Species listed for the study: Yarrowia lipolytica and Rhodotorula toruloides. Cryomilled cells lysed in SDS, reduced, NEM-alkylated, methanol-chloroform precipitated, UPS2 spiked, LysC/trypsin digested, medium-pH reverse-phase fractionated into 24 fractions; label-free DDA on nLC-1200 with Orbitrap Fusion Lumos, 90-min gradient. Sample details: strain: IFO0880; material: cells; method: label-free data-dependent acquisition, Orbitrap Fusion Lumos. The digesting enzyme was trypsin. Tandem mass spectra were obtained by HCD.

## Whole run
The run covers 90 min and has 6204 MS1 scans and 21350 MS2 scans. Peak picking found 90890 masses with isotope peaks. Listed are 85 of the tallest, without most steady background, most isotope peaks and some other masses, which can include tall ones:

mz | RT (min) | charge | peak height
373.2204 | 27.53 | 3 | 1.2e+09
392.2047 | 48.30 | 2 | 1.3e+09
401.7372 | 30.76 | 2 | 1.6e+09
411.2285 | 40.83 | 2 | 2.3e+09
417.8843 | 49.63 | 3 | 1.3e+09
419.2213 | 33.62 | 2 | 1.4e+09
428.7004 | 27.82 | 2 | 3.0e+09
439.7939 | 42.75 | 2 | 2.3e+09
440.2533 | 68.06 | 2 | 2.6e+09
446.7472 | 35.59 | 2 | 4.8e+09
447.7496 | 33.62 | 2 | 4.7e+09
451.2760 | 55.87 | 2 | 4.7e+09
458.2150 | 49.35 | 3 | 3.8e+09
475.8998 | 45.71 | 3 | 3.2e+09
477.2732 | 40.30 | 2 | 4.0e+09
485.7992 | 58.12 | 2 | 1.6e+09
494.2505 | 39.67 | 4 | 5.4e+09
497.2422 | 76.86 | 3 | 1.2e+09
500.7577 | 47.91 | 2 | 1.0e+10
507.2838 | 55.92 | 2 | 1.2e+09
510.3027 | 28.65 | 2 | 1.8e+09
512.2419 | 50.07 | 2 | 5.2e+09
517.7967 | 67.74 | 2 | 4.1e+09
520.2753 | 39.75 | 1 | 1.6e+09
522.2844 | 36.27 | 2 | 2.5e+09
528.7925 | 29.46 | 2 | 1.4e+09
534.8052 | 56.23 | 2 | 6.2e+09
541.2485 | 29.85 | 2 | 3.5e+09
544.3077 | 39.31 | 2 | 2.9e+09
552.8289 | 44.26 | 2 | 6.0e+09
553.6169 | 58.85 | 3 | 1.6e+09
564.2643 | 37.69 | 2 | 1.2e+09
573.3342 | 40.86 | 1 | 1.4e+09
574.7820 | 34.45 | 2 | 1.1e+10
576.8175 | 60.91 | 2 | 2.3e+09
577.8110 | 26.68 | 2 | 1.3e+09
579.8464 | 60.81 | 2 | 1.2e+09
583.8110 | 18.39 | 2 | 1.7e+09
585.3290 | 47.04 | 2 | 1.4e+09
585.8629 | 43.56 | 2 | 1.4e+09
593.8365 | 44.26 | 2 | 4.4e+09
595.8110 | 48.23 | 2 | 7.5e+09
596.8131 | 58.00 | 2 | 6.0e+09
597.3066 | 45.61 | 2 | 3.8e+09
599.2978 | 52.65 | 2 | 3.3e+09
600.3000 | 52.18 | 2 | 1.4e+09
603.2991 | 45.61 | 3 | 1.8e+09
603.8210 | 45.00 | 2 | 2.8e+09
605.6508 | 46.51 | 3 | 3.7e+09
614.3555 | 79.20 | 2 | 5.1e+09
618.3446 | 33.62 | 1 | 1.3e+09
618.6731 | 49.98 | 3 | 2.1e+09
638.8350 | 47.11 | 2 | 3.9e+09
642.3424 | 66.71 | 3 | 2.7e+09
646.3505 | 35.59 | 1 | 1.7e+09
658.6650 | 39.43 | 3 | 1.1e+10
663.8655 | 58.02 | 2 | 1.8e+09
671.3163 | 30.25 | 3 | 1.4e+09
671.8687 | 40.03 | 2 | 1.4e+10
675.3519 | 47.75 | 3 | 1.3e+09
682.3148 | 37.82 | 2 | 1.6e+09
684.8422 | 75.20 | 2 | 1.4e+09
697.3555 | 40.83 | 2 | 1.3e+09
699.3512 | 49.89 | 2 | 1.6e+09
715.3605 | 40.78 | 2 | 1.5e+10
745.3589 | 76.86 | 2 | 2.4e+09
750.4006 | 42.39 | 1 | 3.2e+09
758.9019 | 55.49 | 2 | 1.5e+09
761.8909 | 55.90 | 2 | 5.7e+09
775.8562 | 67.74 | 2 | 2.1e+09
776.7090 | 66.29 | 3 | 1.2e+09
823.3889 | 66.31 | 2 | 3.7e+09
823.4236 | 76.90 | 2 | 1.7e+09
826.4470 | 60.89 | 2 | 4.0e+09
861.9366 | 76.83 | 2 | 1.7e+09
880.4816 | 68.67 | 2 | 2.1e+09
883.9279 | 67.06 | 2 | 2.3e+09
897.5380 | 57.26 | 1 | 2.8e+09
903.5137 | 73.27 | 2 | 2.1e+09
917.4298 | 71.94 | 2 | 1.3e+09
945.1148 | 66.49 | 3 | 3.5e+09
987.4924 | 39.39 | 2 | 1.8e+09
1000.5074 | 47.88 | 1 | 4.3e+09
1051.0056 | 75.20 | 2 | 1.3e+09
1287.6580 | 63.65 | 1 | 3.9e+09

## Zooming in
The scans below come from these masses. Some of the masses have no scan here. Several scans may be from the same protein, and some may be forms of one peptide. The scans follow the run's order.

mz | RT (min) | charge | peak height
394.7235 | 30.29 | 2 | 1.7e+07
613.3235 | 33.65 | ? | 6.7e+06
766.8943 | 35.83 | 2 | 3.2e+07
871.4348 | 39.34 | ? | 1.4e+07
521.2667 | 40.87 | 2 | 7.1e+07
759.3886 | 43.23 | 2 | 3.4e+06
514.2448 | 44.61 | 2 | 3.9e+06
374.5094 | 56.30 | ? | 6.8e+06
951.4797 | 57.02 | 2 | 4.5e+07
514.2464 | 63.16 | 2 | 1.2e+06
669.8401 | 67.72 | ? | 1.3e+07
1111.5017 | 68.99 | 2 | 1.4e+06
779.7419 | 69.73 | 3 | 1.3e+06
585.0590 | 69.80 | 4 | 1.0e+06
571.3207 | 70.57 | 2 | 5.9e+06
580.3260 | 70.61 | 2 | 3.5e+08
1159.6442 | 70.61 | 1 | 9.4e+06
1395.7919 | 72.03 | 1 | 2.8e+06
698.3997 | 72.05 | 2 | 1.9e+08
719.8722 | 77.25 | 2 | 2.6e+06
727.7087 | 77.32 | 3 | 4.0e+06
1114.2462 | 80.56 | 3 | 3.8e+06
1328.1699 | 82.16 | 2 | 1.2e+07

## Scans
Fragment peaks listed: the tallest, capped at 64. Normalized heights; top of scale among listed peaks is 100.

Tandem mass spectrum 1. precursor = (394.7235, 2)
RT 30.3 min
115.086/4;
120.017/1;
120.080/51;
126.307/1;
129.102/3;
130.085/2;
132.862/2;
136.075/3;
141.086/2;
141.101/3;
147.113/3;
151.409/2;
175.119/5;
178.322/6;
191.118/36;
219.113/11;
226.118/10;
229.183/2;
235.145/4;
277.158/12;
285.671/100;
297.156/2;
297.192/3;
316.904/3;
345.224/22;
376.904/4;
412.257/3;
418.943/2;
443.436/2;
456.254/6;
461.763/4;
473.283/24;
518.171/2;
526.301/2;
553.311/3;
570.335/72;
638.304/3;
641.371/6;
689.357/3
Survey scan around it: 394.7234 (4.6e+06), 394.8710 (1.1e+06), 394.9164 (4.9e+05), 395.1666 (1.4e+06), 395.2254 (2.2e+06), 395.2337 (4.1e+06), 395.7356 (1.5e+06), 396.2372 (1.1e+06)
Peak labels: 175.119 is y(1); 345.224 is y(3); 473.283 is y(4); 570.335 is y(5); 285.671 is y(5)++; 641.371 is y(6); 219.113 is b(2); 456.254 is y(4)-NH3; 553.311 is y(5)-NH3; 277.158 is y(5)-NH3++; 191.118 is a(2); 226.118 is internal PQ; 297.156 is internal APQ; 120.080 is imm F
Sequence: FAPQGIR, probability 0.90
Source protein: Amino-acid acetyltransferase, mitochondrial (FGENESH: predicted gene_8.498, A0A0K3CJG3)

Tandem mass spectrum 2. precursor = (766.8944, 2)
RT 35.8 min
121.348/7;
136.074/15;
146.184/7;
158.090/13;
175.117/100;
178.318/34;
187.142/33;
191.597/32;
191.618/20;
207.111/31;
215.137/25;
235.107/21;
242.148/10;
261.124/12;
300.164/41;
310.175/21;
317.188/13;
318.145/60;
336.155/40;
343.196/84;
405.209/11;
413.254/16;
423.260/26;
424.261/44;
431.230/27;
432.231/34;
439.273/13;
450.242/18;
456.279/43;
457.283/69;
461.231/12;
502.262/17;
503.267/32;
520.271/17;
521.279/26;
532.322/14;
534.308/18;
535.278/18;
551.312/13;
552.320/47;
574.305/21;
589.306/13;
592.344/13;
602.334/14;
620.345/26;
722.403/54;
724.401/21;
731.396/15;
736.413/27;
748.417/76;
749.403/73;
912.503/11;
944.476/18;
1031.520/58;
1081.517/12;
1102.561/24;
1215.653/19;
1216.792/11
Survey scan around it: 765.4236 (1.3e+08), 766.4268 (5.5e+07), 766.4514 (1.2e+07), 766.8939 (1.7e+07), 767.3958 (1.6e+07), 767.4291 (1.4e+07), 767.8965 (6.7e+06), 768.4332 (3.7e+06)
Peak labels: 175.117 is y(1); 1031.520 is y(9); 1102.561 is y(10); 1215.653 is y(11); 318.145 is b(3); 431.230 is b(4); 502.262 is b(5); 589.306 is b(6); 944.476 is b(9); 158.090 is y(1)-NH3; 343.196 is internal IQT
Sequence: AVM(+15.99)LASQNIQTGQR, probability 0.90
Source protein: acetyl-CoA C-acetyltransferase (AAT19DRAFT_8678, A0A2T0AI07)

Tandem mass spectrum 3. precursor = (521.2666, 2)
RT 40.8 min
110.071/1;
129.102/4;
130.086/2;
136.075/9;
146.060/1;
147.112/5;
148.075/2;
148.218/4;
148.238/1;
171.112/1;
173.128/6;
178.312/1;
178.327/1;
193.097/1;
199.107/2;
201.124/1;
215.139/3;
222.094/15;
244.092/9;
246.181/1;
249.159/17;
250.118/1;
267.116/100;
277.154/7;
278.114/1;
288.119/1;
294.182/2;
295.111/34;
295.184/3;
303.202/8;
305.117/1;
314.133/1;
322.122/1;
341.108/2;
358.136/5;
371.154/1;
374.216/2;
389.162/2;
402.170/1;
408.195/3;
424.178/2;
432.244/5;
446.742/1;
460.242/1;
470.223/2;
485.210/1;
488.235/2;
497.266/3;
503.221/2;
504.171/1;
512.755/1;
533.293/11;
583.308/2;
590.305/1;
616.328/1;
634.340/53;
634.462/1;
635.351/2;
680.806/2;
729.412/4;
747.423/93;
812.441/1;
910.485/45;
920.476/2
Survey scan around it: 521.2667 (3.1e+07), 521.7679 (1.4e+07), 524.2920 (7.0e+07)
Peak labels: 147.112 is y(1); 246.181 is y(2); 303.202 is y(3); 432.244 is y(4); 533.293 is y(5); 634.340 is y(6); 747.423 is y(7); 374.216 is y(7)++; 910.485 is y(8); 295.111 is b(2); 408.195 is b(3); 129.102 is y(1)-H2O; 130.086 is y(1)-NH3; 616.328 is y(6)-H2O; 729.412 is y(7)-H2O; 446.742 is y(8)-H2O++; 267.116 is a(2); 512.755 is prec-NH3++; 215.139 is internal IT; 249.159 is internal YI-CO; 277.154 is internal YI; 288.119 is internal TEG; 136.075 is imm Y
Sequence: MYITTEGVK, probability 0.99
Source protein: BY PROTMAP: gi|814542916|emb|CEQ39947.1| SPOSA6832_01515, partial [Sporidiobolus salmonicolor] (FGENESH: predicted gene_7.278, A0A0K3CHE6)

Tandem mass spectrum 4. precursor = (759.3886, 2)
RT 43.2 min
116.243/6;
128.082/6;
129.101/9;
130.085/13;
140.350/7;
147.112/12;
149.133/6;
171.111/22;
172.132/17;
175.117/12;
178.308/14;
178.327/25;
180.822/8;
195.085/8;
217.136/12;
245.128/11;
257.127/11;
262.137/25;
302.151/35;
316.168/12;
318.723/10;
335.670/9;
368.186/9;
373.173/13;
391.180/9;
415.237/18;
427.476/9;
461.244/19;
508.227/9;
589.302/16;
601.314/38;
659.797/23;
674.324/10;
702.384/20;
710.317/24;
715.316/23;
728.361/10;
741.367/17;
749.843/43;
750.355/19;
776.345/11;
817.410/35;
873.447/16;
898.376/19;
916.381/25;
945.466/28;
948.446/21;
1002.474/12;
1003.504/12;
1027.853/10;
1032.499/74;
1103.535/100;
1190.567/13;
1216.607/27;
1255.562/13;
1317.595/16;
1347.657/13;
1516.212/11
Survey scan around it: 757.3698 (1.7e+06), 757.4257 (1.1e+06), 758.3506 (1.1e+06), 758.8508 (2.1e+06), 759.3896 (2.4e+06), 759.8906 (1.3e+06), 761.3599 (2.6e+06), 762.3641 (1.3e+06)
Peak labels: 175.117 is y(1); 461.244 is y(4); 589.302 is y(5); 702.384 is y(6); 817.410 is y(7); 945.466 is y(8); 1032.499 is y(9); 1103.535 is y(10); 1347.657 is y(12); 171.111 is b(2); 302.151 is b(3); 415.237 is b(4); 316.168 is internal MLA
Sequence: AVMLASQN(+0.98)IQTGQR, probability 0.98
Source protein: acetyl-CoA C-acetyltransferase (AAT19DRAFT_8678, A0A2T0AI07)

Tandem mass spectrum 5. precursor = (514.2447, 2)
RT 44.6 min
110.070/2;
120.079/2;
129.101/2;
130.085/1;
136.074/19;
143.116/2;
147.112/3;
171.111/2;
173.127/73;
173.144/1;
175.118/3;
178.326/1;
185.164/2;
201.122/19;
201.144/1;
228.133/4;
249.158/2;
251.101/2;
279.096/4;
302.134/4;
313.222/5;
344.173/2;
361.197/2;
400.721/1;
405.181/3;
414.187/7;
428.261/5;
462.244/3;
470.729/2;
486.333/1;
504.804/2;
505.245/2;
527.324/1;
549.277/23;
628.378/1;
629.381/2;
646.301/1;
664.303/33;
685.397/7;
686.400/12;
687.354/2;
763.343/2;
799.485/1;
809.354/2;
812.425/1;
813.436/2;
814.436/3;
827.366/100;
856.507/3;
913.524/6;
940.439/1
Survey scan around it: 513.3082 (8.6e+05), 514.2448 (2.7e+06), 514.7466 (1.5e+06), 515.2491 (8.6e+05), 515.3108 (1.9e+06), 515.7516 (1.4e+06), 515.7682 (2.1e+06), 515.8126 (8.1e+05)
Peak labels: 175.118 is y(1); 361.197 is y(2); 462.244 is y(3); 549.277 is y(4); 664.303 is y(5); 827.366 is y(6); 414.187 is y(6)++; 470.729 is y(7)++; 201.122 is b(2); 344.173 is y(2)-NH3; 809.354 is y(6)-H2O; 405.181 is y(6)-H2O++; 173.127 is a(2); 251.101 is internal YD-CO; 279.096 is internal YD; 136.074 is imm Y
Sequence: SLYDSTWR, probability 0.99
Source protein: Serine/threonine-protein kinase (FGENESH: predicted gene_2.244, A0A0K3C6A6)

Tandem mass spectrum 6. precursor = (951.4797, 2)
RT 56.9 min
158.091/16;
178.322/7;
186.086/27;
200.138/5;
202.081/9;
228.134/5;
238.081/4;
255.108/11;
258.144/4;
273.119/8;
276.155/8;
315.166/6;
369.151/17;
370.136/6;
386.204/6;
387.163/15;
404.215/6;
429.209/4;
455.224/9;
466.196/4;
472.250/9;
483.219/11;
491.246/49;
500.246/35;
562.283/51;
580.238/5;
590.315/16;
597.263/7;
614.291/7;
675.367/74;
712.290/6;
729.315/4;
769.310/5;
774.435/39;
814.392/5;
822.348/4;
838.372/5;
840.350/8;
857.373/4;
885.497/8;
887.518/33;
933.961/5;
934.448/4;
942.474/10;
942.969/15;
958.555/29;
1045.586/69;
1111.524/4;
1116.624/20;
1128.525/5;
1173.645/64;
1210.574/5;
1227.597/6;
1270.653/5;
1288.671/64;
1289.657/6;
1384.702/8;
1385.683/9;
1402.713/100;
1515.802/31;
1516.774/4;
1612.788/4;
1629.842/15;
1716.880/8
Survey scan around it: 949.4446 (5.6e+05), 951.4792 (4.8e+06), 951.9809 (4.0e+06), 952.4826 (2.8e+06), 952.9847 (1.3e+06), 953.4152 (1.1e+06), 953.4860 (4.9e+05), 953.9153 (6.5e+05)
Peak labels: 276.155 is y(2); 404.215 is y(3); 491.246 is y(4); 562.283 is y(5); 675.367 is y(6); 774.435 is y(7); 887.518 is y(8); 958.555 is y(9); 1045.586 is y(10); 1116.624 is y(11); 1173.645 is y(12); 1288.671 is y(13); 1402.713 is y(14); 1515.802 is y(15); 1629.842 is y(16); 1716.880 is y(17); 186.086 is b(2); 273.119 is b(3); 387.163 is b(4); 500.246 is b(5); 614.291 is b(6); 729.315 is b(7); 857.373 is b(9); 1128.525 is b(12); 1227.597 is b(13); 258.144 is y(2)-H2O; 386.204 is y(3)-H2O; 1270.653 is y(13)-H2O; 1384.702 is y(14)-H2O; 1385.683 is y(14)-NH3; 255.108 is b(3)-H2O; 369.151 is b(4)-H2O; 370.136 is b(4)-NH3; 483.219 is b(5)-NH3; 597.263 is b(6)-NH3; 712.290 is b(7)-NH3; 769.310 is b(8)-NH3; 840.350 is b(9)-NH3; 1210.574 is b(13)-NH3; 158.091 is a(2); 472.250 is a(5); 942.474 is prec-H2O++; 942.969 is prec-NH3++; 200.138 is internal NL-CO; 202.081 is internal SN; 228.134 is internal NL; 315.166 is internal SNL; 429.209 is internal SNLN
Sequence: NASNLNDGASALVLASQEK, probability 0.99
Source protein: acetyl-CoA C-acetyltransferase (AAT19DRAFT_8678, A0A2T0AI07)

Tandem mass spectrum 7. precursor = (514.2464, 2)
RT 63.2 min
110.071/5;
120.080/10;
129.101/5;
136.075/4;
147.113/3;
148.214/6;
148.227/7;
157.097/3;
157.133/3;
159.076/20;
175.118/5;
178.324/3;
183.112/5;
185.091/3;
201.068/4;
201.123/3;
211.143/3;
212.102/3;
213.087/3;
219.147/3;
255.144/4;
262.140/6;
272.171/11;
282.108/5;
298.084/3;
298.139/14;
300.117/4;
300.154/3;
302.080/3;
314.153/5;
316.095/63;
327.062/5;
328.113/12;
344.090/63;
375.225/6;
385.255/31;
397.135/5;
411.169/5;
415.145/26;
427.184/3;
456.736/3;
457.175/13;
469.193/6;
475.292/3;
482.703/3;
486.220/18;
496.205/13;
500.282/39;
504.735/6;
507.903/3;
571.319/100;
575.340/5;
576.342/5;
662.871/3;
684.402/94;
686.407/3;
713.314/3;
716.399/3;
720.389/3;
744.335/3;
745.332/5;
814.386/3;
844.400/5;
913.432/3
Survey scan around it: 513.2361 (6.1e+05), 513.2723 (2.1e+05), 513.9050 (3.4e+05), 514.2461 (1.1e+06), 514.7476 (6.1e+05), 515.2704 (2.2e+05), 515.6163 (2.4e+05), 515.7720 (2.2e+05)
Peak labels: 175.118 is y(1); 272.171 is y(2); 385.255 is y(3); 500.282 is y(4); 571.319 is y(5); 684.402 is y(6); 456.736 is y(7)++; 344.090 is b(2); 457.175 is b(3); 255.144 is y(2)-NH3; 316.095 is a(2); 211.143 is internal LP; 300.154 is internal LAD
Sequence: DC(+125.05)LADLPR, probability 0.99
Source protein: Amino-acid acetyltransferase, mitochondrial (FGENESH: predicted gene_8.498, A0A0K3CJG3)

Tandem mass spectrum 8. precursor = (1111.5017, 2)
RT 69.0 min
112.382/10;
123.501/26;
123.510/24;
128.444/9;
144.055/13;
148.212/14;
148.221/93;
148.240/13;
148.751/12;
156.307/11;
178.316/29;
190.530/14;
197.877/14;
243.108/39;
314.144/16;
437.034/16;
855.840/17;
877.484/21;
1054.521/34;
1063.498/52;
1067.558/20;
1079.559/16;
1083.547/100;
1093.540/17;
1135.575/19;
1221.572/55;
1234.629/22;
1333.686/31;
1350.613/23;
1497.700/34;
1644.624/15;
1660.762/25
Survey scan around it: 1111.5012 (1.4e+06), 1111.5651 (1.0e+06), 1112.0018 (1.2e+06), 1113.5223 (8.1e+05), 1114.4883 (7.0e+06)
Peak labels: 1063.498 is y(9); 1221.572 is y(11); 1350.613 is y(12); 1497.700 is y(13); 1660.762 is y(14); 243.108 is b(2); 314.144 is b(3)
Sequence: NQAFTYFEGTPAAYEVEER, probability 0.90
Source protein: BY PROTMAP: gi|472581008|gb|EMS18769.1| iron complex transport system ATP-binding protein [Rhodosporidium toruloides NP11] (FGENESH: predicted gene_9.19, A0A0K3CJI3)

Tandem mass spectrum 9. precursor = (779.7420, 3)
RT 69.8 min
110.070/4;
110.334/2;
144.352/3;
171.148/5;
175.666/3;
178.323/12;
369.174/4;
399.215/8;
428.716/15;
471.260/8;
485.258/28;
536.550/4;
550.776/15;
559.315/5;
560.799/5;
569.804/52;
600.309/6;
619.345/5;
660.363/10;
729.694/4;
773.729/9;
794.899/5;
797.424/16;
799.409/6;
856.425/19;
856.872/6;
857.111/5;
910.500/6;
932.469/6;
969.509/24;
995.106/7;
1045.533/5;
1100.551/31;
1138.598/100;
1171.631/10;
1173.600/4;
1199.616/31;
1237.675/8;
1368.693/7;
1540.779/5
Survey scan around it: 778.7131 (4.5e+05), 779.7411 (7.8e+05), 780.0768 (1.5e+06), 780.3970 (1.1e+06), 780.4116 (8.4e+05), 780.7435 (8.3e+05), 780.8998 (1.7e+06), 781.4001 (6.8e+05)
Peak labels: 559.315 is y(5); 660.363 is y(6); 797.424 is y(7); 399.215 is y(7)++; 910.500 is y(8); 1138.598 is y(10); 569.804 is y(10)++; 1237.675 is y(11); 619.345 is y(11)++; 1368.693 is y(12); 600.309 is b(6); 799.409 is b(8); 856.425 is b(9); 428.716 is b(9)++; 969.509 is b(10); 485.258 is b(10)++; 1100.551 is b(11); 550.776 is b(11)++; 1199.616 is b(12); 1540.779 is b(15); 471.260 is y(4)-NH3; 560.799 is y(10)-H2O++; 932.469 is y(18)-H2O++; 773.729 is prec-H2O+++; 110.070 is imm H
Sequence: RALDSGAQGLMVPMIHTAELAR, probability 0.90
Source protein: Amino-acid acetyltransferase, mitochondrial (FGENESH: predicted gene_8.498, A0A0K3CJG3)

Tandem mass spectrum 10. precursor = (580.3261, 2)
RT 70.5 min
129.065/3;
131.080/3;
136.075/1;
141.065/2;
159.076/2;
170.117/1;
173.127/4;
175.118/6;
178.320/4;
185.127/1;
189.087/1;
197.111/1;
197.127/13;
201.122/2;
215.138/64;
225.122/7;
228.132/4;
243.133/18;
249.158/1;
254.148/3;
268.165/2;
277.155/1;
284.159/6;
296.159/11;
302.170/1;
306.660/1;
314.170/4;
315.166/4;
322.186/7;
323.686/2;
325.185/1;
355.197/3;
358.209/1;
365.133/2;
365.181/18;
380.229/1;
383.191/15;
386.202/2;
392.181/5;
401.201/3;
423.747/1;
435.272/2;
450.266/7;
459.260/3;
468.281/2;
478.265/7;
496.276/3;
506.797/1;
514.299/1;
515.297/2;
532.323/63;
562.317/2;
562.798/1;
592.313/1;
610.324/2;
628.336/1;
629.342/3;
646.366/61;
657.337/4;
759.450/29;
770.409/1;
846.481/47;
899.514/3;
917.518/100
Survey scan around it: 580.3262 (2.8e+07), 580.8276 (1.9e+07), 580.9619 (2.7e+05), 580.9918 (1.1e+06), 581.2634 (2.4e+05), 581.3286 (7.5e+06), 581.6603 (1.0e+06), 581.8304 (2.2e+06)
Peak labels: 175.118 is y(1); 322.186 is y(2); 435.272 is y(3); 532.323 is y(4); 646.366 is y(5); 323.686 is y(5)++; 759.450 is y(6); 380.229 is y(6)++; 846.481 is y(7); 423.747 is y(7)++; 917.518 is y(8); 459.260 is y(8)++; 243.133 is b(2); 314.170 is b(3); 401.201 is b(4); 628.336 is b(6); 515.297 is y(4)-NH3; 629.342 is y(5)-NH3; 899.514 is y(8)-H2O; 506.797 is y(9)-H2O++; 225.122 is b(2)-H2O; 296.159 is b(3)-H2O; 383.191 is b(4)-H2O; 496.276 is b(5)-H2O; 610.324 is b(6)-H2O; 215.138 is a(2); 131.080 is internal AS-CO; 141.065 is internal AS-H2O; 159.076 is internal AS; 173.127 is internal SL-CO; 185.127 is internal IA; 201.122 is internal SL; 228.132 is internal LN; 315.166 is internal SLN; 325.185 is internal LNP; 358.209 is internal PLF; 386.202 is internal ASLN
Sequence: EIASLNPLFR, probability 0.99
Source protein: Lon protease homolog, mitochondrial (FGENESH: predicted gene_1.188, A0A0K3C6Q9)

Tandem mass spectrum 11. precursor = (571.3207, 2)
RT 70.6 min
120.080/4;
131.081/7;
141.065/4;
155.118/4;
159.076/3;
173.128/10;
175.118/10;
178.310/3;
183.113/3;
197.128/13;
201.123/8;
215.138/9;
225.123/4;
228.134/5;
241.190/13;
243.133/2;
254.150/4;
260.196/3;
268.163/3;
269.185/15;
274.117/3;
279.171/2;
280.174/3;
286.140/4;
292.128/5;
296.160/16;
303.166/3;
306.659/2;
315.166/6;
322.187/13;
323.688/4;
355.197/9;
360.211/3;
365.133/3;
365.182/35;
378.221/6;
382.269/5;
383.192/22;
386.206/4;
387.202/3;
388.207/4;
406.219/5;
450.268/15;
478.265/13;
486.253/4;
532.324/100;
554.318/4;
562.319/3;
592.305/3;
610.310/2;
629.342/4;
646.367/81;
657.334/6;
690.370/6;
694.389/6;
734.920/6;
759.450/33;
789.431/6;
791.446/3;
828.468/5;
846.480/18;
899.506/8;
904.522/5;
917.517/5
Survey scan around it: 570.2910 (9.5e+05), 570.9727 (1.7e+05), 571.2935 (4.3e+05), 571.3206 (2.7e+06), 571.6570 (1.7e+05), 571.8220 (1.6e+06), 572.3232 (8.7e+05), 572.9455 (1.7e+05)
Against scan 10, this peptide measures about 18.01 Da lighter. Recurring here: scan 10's y(1), y(2), y(4), y(5), y(5)++, y(6), y(7) and y(8). Shifted by that mass: scan 10's b(2) to 225.123, b(3) to 296.160, b(4) to 383.192.
Peak labels: 175.118 is y(1); 322.187 is y(2); 532.324 is y(4); 646.367 is y(5); 323.688 is y(5)++; 759.450 is y(6); 846.480 is y(7); 917.517 is y(8); 225.123 is b(2); 296.160 is b(3); 383.192 is b(4); 629.342 is y(5)-NH3; 828.468 is y(7)-H2O; 899.506 is y(8)-H2O; 365.182 is b(4)-H2O; 478.265 is b(5)-H2O; 592.305 is b(6)-H2O; 197.128 is a(2); 268.163 is a(3); 355.197 is a(4); 562.319 is prec-H2O++; 131.081 is internal AS-CO; 141.065 is internal AS-H2O; 159.076 is internal AS; 173.128 is internal SL-CO; 183.113 is internal SL-H2O; 201.123 is internal SL; 228.134 is internal LN; 315.166 is internal SLN; 386.206 is internal ASLN; 120.080 is imm F
Sequence: (-18.01)-EIASLNPLFR, probability 0.75; or something unlisted, probability 0.25
Source protein: Lon protease homolog, mitochondrial (FGENESH: predicted gene_1.188, A0A0K3C6Q9), if the peptide is right

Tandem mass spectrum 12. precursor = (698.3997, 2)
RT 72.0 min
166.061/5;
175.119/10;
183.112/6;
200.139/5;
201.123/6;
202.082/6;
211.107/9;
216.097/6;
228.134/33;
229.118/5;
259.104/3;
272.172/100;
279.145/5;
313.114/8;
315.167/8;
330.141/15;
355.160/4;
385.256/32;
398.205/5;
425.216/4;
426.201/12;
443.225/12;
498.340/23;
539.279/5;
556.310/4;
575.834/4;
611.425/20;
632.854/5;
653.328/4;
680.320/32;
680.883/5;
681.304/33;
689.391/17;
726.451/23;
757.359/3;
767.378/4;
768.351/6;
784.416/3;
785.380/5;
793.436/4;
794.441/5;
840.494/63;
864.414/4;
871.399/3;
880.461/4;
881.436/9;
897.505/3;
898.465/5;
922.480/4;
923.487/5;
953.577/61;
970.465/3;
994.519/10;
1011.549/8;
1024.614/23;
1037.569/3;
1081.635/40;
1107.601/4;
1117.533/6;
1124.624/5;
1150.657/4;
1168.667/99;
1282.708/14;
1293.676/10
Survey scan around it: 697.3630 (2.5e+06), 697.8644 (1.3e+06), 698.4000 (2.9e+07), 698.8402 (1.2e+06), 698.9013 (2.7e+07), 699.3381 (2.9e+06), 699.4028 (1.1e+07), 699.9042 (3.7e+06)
Peak labels: 175.119 is y(1); 272.172 is y(2); 385.256 is y(3); 498.340 is y(4); 611.425 is y(5); 726.451 is y(6); 840.494 is y(7); 953.577 is y(8); 1024.614 is y(9); 1081.635 is y(10); 1168.667 is y(11); 1282.708 is y(12); 228.134 is b(2); 315.167 is b(3); 443.225 is b(5); 556.310 is b(6); 785.380 is b(8); 898.465 is b(9); 1011.549 is b(10); 1124.624 is b(11); 1150.657 is y(11)-H2O; 575.834 is y(11)-H2O++; 632.854 is y(12)-H2O++; 211.107 is b(2)-NH3; 355.160 is b(4)-NH3; 425.216 is b(5)-H2O; 426.201 is b(5)-NH3; 539.279 is b(6)-NH3; 653.328 is b(7)-NH3; 768.351 is b(8)-NH3; 881.436 is b(9)-NH3; 994.519 is b(10)-NH3; 1107.601 is b(11)-NH3; 200.139 is a(2); 689.391 is prec-H2O++; 201.123 is internal DI-CO; 202.082 is internal NS; 216.097 is internal SGA; 229.118 is internal DI; 259.104 is internal NSG; 330.141 is internal NSGA
Sequence: INSGALNDILIPR, probability 0.99
Source protein: Lon protease homolog, mitochondrial (FGENESH: predicted gene_1.188, A0A0K3C6Q9)

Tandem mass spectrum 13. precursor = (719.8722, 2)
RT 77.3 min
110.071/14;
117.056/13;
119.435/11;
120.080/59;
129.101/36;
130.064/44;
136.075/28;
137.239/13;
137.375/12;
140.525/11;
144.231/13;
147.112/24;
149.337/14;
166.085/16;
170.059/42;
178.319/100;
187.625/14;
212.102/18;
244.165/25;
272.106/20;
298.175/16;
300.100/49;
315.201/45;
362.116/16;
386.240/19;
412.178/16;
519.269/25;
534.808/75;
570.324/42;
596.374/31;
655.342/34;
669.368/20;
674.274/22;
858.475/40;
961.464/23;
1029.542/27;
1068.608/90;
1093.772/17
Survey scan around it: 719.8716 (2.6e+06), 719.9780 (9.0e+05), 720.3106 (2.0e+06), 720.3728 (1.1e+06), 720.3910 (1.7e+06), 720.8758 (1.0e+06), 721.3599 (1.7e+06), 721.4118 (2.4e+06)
Peak labels: 147.112 is y(1); 315.201 is y(3); 386.240 is y(4); 596.374 is y(6); 858.475 is y(8); 1068.608 is y(10); 534.808 is y(10)++; 570.324 is y(11)++; 300.100 is b(2); 129.101 is y(1)-H2O; 298.175 is y(3)-NH3; 272.106 is a(2); 120.080 is imm F
Sequence: AC(+125.05)APIDFPIAPAK, probability 0.99
Source protein: acetyl-CoA C-acetyltransferase (AAT19DRAFT_8678, A0A2T0AI07)

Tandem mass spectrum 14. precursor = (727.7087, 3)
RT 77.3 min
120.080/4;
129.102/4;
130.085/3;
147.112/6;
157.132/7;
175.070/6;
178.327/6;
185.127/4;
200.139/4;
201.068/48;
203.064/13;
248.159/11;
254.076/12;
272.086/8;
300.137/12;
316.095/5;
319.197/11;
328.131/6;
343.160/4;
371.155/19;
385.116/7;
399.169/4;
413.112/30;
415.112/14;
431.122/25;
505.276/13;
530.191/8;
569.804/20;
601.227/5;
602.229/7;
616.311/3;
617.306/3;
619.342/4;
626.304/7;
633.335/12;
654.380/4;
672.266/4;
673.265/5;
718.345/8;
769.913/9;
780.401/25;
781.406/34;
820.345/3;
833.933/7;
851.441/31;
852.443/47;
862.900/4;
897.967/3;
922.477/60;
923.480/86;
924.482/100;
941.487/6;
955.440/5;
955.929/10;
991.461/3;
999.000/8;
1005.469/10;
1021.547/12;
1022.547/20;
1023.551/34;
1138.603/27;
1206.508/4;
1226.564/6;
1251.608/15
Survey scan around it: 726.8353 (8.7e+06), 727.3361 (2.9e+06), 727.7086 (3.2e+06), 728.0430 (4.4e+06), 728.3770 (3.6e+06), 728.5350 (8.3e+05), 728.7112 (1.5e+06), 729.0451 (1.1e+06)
Compared with scan 9, the neutral mass is about 156.10 Da lighter. The peaks in common include scan 9's y(10), y(10)++ and y(11)++.
Peak labels: 1138.603 is y(10); 569.804 is y(10)++; 619.342 is y(11)++; 769.913 is y(14)++; 833.933 is y(15)++; 897.967 is y(17)++; 941.487 is y(18)++; 999.000 is y(19)++; 185.127 is b(2); 780.401 is y(7)-NH3; 157.132 is a(2)
Sequence: ALDSGAQGLMVPMIHTAELAR, probability 0.90
Source protein: Amino-acid acetyltransferase, mitochondrial (FGENESH: predicted gene_8.498, A0A0K3CJG3)
Probably co-isolated: DSC(+125.05)VAAFQWATK, charge 2, m/z 726.33; its peaks: 147.112 is y(1); 203.064 is b(2); 248.159 is y(2); 319.197 is y(3); 431.122 is b(3); 505.276 is y(4); 530.191 is b(4); 601.227 is b(5); 633.335 is y(5); 672.266 is b(6); 851.441 is y(7); 922.477 is y(8); 1021.547 is y(9)

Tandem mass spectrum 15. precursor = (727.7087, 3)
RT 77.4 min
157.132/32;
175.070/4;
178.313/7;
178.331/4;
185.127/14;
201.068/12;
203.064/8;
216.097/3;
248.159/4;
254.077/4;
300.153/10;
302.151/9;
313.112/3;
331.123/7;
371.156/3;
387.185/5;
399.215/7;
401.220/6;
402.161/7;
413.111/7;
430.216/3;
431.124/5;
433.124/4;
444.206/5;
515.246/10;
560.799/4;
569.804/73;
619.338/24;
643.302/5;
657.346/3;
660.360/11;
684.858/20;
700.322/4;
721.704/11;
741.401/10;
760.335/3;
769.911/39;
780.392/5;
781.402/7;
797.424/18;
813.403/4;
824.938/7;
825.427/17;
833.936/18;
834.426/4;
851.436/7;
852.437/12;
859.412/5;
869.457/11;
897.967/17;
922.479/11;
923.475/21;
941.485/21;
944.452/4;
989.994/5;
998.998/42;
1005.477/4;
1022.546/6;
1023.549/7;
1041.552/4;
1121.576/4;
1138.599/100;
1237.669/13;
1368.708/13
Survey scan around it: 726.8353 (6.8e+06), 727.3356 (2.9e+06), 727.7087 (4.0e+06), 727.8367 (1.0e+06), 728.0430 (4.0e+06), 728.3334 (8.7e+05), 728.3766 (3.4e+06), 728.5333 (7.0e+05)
The same precursor as scan 14 and at about the same time. Shared peaks include scan 14's y(10), y(10)++, y(11)++, y(14)++, y(15)++, y(17)++, y(18)++ and y(19)++.
Peak labels: 660.360 is y(6); 797.424 is y(7); 399.215 is y(7)++; 1041.552 is y(9); 1138.599 is y(10); 569.804 is y(10)++; 1237.669 is y(11); 619.338 is y(11)++; 1368.708 is y(12); 684.858 is y(12)++; 741.401 is y(13)++; 769.911 is y(14)++; 833.936 is y(15)++; 869.457 is y(16)++; 897.967 is y(17)++; 941.485 is y(18)++; 998.998 is y(19)++; 185.127 is b(2); 300.153 is b(3); 387.185 is b(4); 444.206 is b(5); 515.246 is b(6); 643.302 is b(7); 700.322 is b(8); 813.403 is b(9); 944.452 is b(10); 780.392 is y(7)-NH3; 1121.576 is y(10)-NH3; 560.799 is y(10)-H2O++; 824.938 is y(15)-H2O++; 825.427 is y(15)-NH3++; 989.994 is y(19)-H2O++; 157.132 is a(2); 721.704 is prec-H2O+++; 175.070 is internal DS-CO; 203.064 is internal DS; 216.097 is internal SGA; 302.151 is internal GLM; 331.123 is internal DSGA; 401.220 is internal GLMV
Sequence: ALDSGAQGLMVPMIHTAELAR, probability 0.99
Source protein: Amino-acid acetyltransferase, mitochondrial (FGENESH: predicted gene_8.498, A0A0K3CJG3)

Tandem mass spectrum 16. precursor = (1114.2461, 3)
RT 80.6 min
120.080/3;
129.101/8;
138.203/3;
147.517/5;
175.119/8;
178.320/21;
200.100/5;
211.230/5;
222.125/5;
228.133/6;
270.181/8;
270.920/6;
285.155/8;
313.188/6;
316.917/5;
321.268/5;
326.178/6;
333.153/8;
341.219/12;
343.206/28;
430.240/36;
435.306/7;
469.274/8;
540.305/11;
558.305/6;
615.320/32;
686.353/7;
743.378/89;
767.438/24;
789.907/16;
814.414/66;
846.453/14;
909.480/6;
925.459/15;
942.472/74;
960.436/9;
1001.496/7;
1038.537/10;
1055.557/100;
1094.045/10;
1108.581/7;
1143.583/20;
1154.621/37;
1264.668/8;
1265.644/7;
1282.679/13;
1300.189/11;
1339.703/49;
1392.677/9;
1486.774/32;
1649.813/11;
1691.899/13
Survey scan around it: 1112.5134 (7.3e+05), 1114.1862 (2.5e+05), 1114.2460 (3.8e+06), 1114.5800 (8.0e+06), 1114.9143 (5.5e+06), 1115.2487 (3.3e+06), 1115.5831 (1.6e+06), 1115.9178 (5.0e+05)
Peak labels: 175.119 is y(1); 343.206 is y(3); 430.240 is y(4); 558.305 is y(5); 615.320 is y(6); 686.353 is y(7); 743.378 is y(8); 814.414 is y(9); 942.472 is y(10); 1055.557 is y(11); 1154.621 is y(12); 1282.679 is y(13); 1339.703 is y(14); 1486.774 is y(15); 1649.813 is y(16); 270.181 is b(3); 341.219 is b(4); 469.274 is b(5); 540.305 is b(6); 767.438 is b(8); 789.907 is b(15)++; 1691.899 is b(16); 846.453 is b(16)++; 1094.045 is b(20)++; 1143.583 is b(21)++; 326.178 is y(3)-NH3; 925.459 is y(10)-NH3; 1038.537 is y(11)-NH3; 1264.668 is y(13)-H2O; 1265.644 is y(13)-NH3; 1392.677 is y(26)-NH3++; 129.101 is a(2); 1108.581 is prec-NH3+++; 200.100 is internal AQ; 228.133 is internal QV; 285.155 is internal GQV; 313.188 is internal LAQ; 333.153 is internal FGQ; 120.080 is imm F
Sequence: GVLAQAQVKPDQVEDLYFGQVLQAGAGQSPAR, probability 0.99
Source protein: acetyl-CoA C-acetyltransferase (AAT19DRAFT_8678, A0A2T0AI07)

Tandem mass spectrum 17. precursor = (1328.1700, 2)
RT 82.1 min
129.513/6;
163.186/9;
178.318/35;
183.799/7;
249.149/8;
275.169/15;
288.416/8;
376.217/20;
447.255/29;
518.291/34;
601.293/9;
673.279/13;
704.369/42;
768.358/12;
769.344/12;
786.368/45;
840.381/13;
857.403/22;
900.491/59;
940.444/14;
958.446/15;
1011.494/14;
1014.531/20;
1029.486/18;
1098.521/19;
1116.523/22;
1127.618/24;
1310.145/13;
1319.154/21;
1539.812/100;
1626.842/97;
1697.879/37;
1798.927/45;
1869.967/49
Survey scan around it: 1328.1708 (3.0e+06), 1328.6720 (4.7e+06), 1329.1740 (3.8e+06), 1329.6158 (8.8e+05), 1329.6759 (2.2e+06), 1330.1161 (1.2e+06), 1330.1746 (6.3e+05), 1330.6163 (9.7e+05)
Peak labels: 275.169 is y(3); 376.217 is y(4); 447.255 is y(5); 518.291 is y(6); 704.369 is y(7); 900.491 is y(9); 1014.531 is y(10); 1127.618 is y(11); 1539.812 is y(15); 1626.842 is y(16); 1697.879 is y(17); 1798.927 is y(18); 1869.967 is y(19); 786.368 is b(9); 857.403 is b(10); 958.446 is b(11); 1029.486 is b(12); 1116.523 is b(13); 768.358 is b(9)-H2O; 769.344 is b(9)-NH3; 840.381 is b(10)-NH3; 940.444 is b(11)-H2O; 1098.521 is b(13)-H2O; 1319.154 is prec-H2O++
Sequence: NAASTGGNIATASPISDLNPVWAATGAK, probability 0.98
Source protein: RHTO0S02e08086g1_1 (RHTO0S_02e08086g, A0A061AH29)

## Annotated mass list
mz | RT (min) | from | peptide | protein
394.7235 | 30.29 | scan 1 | FAPQGIR | Amino-acid acetyltransferase, mitochondrial (A0A0K3CJG3)
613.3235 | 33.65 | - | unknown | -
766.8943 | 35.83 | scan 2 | AVM(+15.99)LASQNIQTGQR | acetyl-CoA C-acetyltransferase (A0A2T0AI07)
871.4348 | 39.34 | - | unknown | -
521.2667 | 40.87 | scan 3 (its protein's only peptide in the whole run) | MYITTEGVK | BY PROTMAP: gi|814542916|emb|CEQ39947.1| SPOSA6832_01515, partial [Sporidiobolus salmonicolor] (A0A0K3CHE6) (rests on one peptide)
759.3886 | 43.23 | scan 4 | AVMLASQN(+0.98)IQTGQR | acetyl-CoA C-acetyltransferase (A0A2T0AI07)
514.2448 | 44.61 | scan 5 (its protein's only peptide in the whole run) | SLYDSTWR | Serine/threonine-protein kinase (A0A0K3C6A6) (rests on one peptide)
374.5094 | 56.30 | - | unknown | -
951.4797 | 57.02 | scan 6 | NASNLNDGASALVLASQEK | acetyl-CoA C-acetyltransferase (A0A2T0AI07)
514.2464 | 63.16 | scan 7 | DC(+125.05)LADLPR | Amino-acid acetyltransferase, mitochondrial (A0A0K3CJG3)
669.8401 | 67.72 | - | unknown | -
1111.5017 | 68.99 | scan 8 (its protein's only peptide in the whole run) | NQAFTYFEGTPAAYEVEER | BY PROTMAP: gi|472581008|gb|EMS18769.1| iron complex transport system ATP-binding protein [Rhodosporidium toruloides NP11] (A0A0K3CJI3) (rests on one peptide)
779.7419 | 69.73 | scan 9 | RALDSGAQGLMVPMIHTAELAR | Amino-acid acetyltransferase, mitochondrial (A0A0K3CJG3)
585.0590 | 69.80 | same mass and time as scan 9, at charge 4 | RALDSGAQGLMVPMIHTAELAR | Amino-acid acetyltransferase, mitochondrial (A0A0K3CJG3)
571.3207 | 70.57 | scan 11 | (-18.01)-EIASLNPLFR (uncertain) | Lon protease homolog, mitochondrial (A0A0K3C6Q9), if the peptide is right
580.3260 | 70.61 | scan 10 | EIASLNPLFR | Lon protease homolog, mitochondrial (A0A0K3C6Q9)
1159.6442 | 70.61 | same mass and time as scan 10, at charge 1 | EIASLNPLFR | Lon protease homolog, mitochondrial (A0A0K3C6Q9)
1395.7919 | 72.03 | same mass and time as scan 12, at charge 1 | INSGALNDILIPR | Lon protease homolog, mitochondrial (A0A0K3C6Q9)
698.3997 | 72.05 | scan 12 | INSGALNDILIPR | Lon protease homolog, mitochondrial (A0A0K3C6Q9)
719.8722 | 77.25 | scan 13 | AC(+125.05)APIDFPIAPAK | acetyl-CoA C-acetyltransferase (A0A2T0AI07)
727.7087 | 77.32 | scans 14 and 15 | ALDSGAQGLMVPMIHTAELAR | Amino-acid acetyltransferase, mitochondrial (A0A0K3CJG3)
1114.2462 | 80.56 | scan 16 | GVLAQAQVKPDQVEDLYFGQVLQAGAGQSPAR | acetyl-CoA C-acetyltransferase (A0A2T0AI07)
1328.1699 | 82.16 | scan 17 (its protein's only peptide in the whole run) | NAASTGGNIATASPISDLNPVWAATGAK | RHTO0S02e08086g1_1 (A0A061AH29) (rests on one peptide)

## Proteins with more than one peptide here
- Scans 1, 7, 9, 14 and 15: 4 peptides of Amino-acid acetyltransferase, mitochondrial (FGENESH: predicted gene_8.498, A0A0K3CJG3). These scans cover residues 421-428, 794-815 and 823-829 of its 963 residues.
- Scans 2, 4, 6, 13 and 16: 4 peptides of acetyl-CoA C-acetyltransferase (AAT19DRAFT_8678, A0A2T0AI07). These scans cover residues 103-134, 161-174, 309-327 and 346-358 of its 454 residues.
- Scans 10 and 12: 2 peptides of Lon protease homolog, mitochondrial (FGENESH: predicted gene_1.188, A0A0K3C6Q9). These scans cover residues 467-476 and 1209-1221 of its 1226 residues. Scan 11 may belong here too.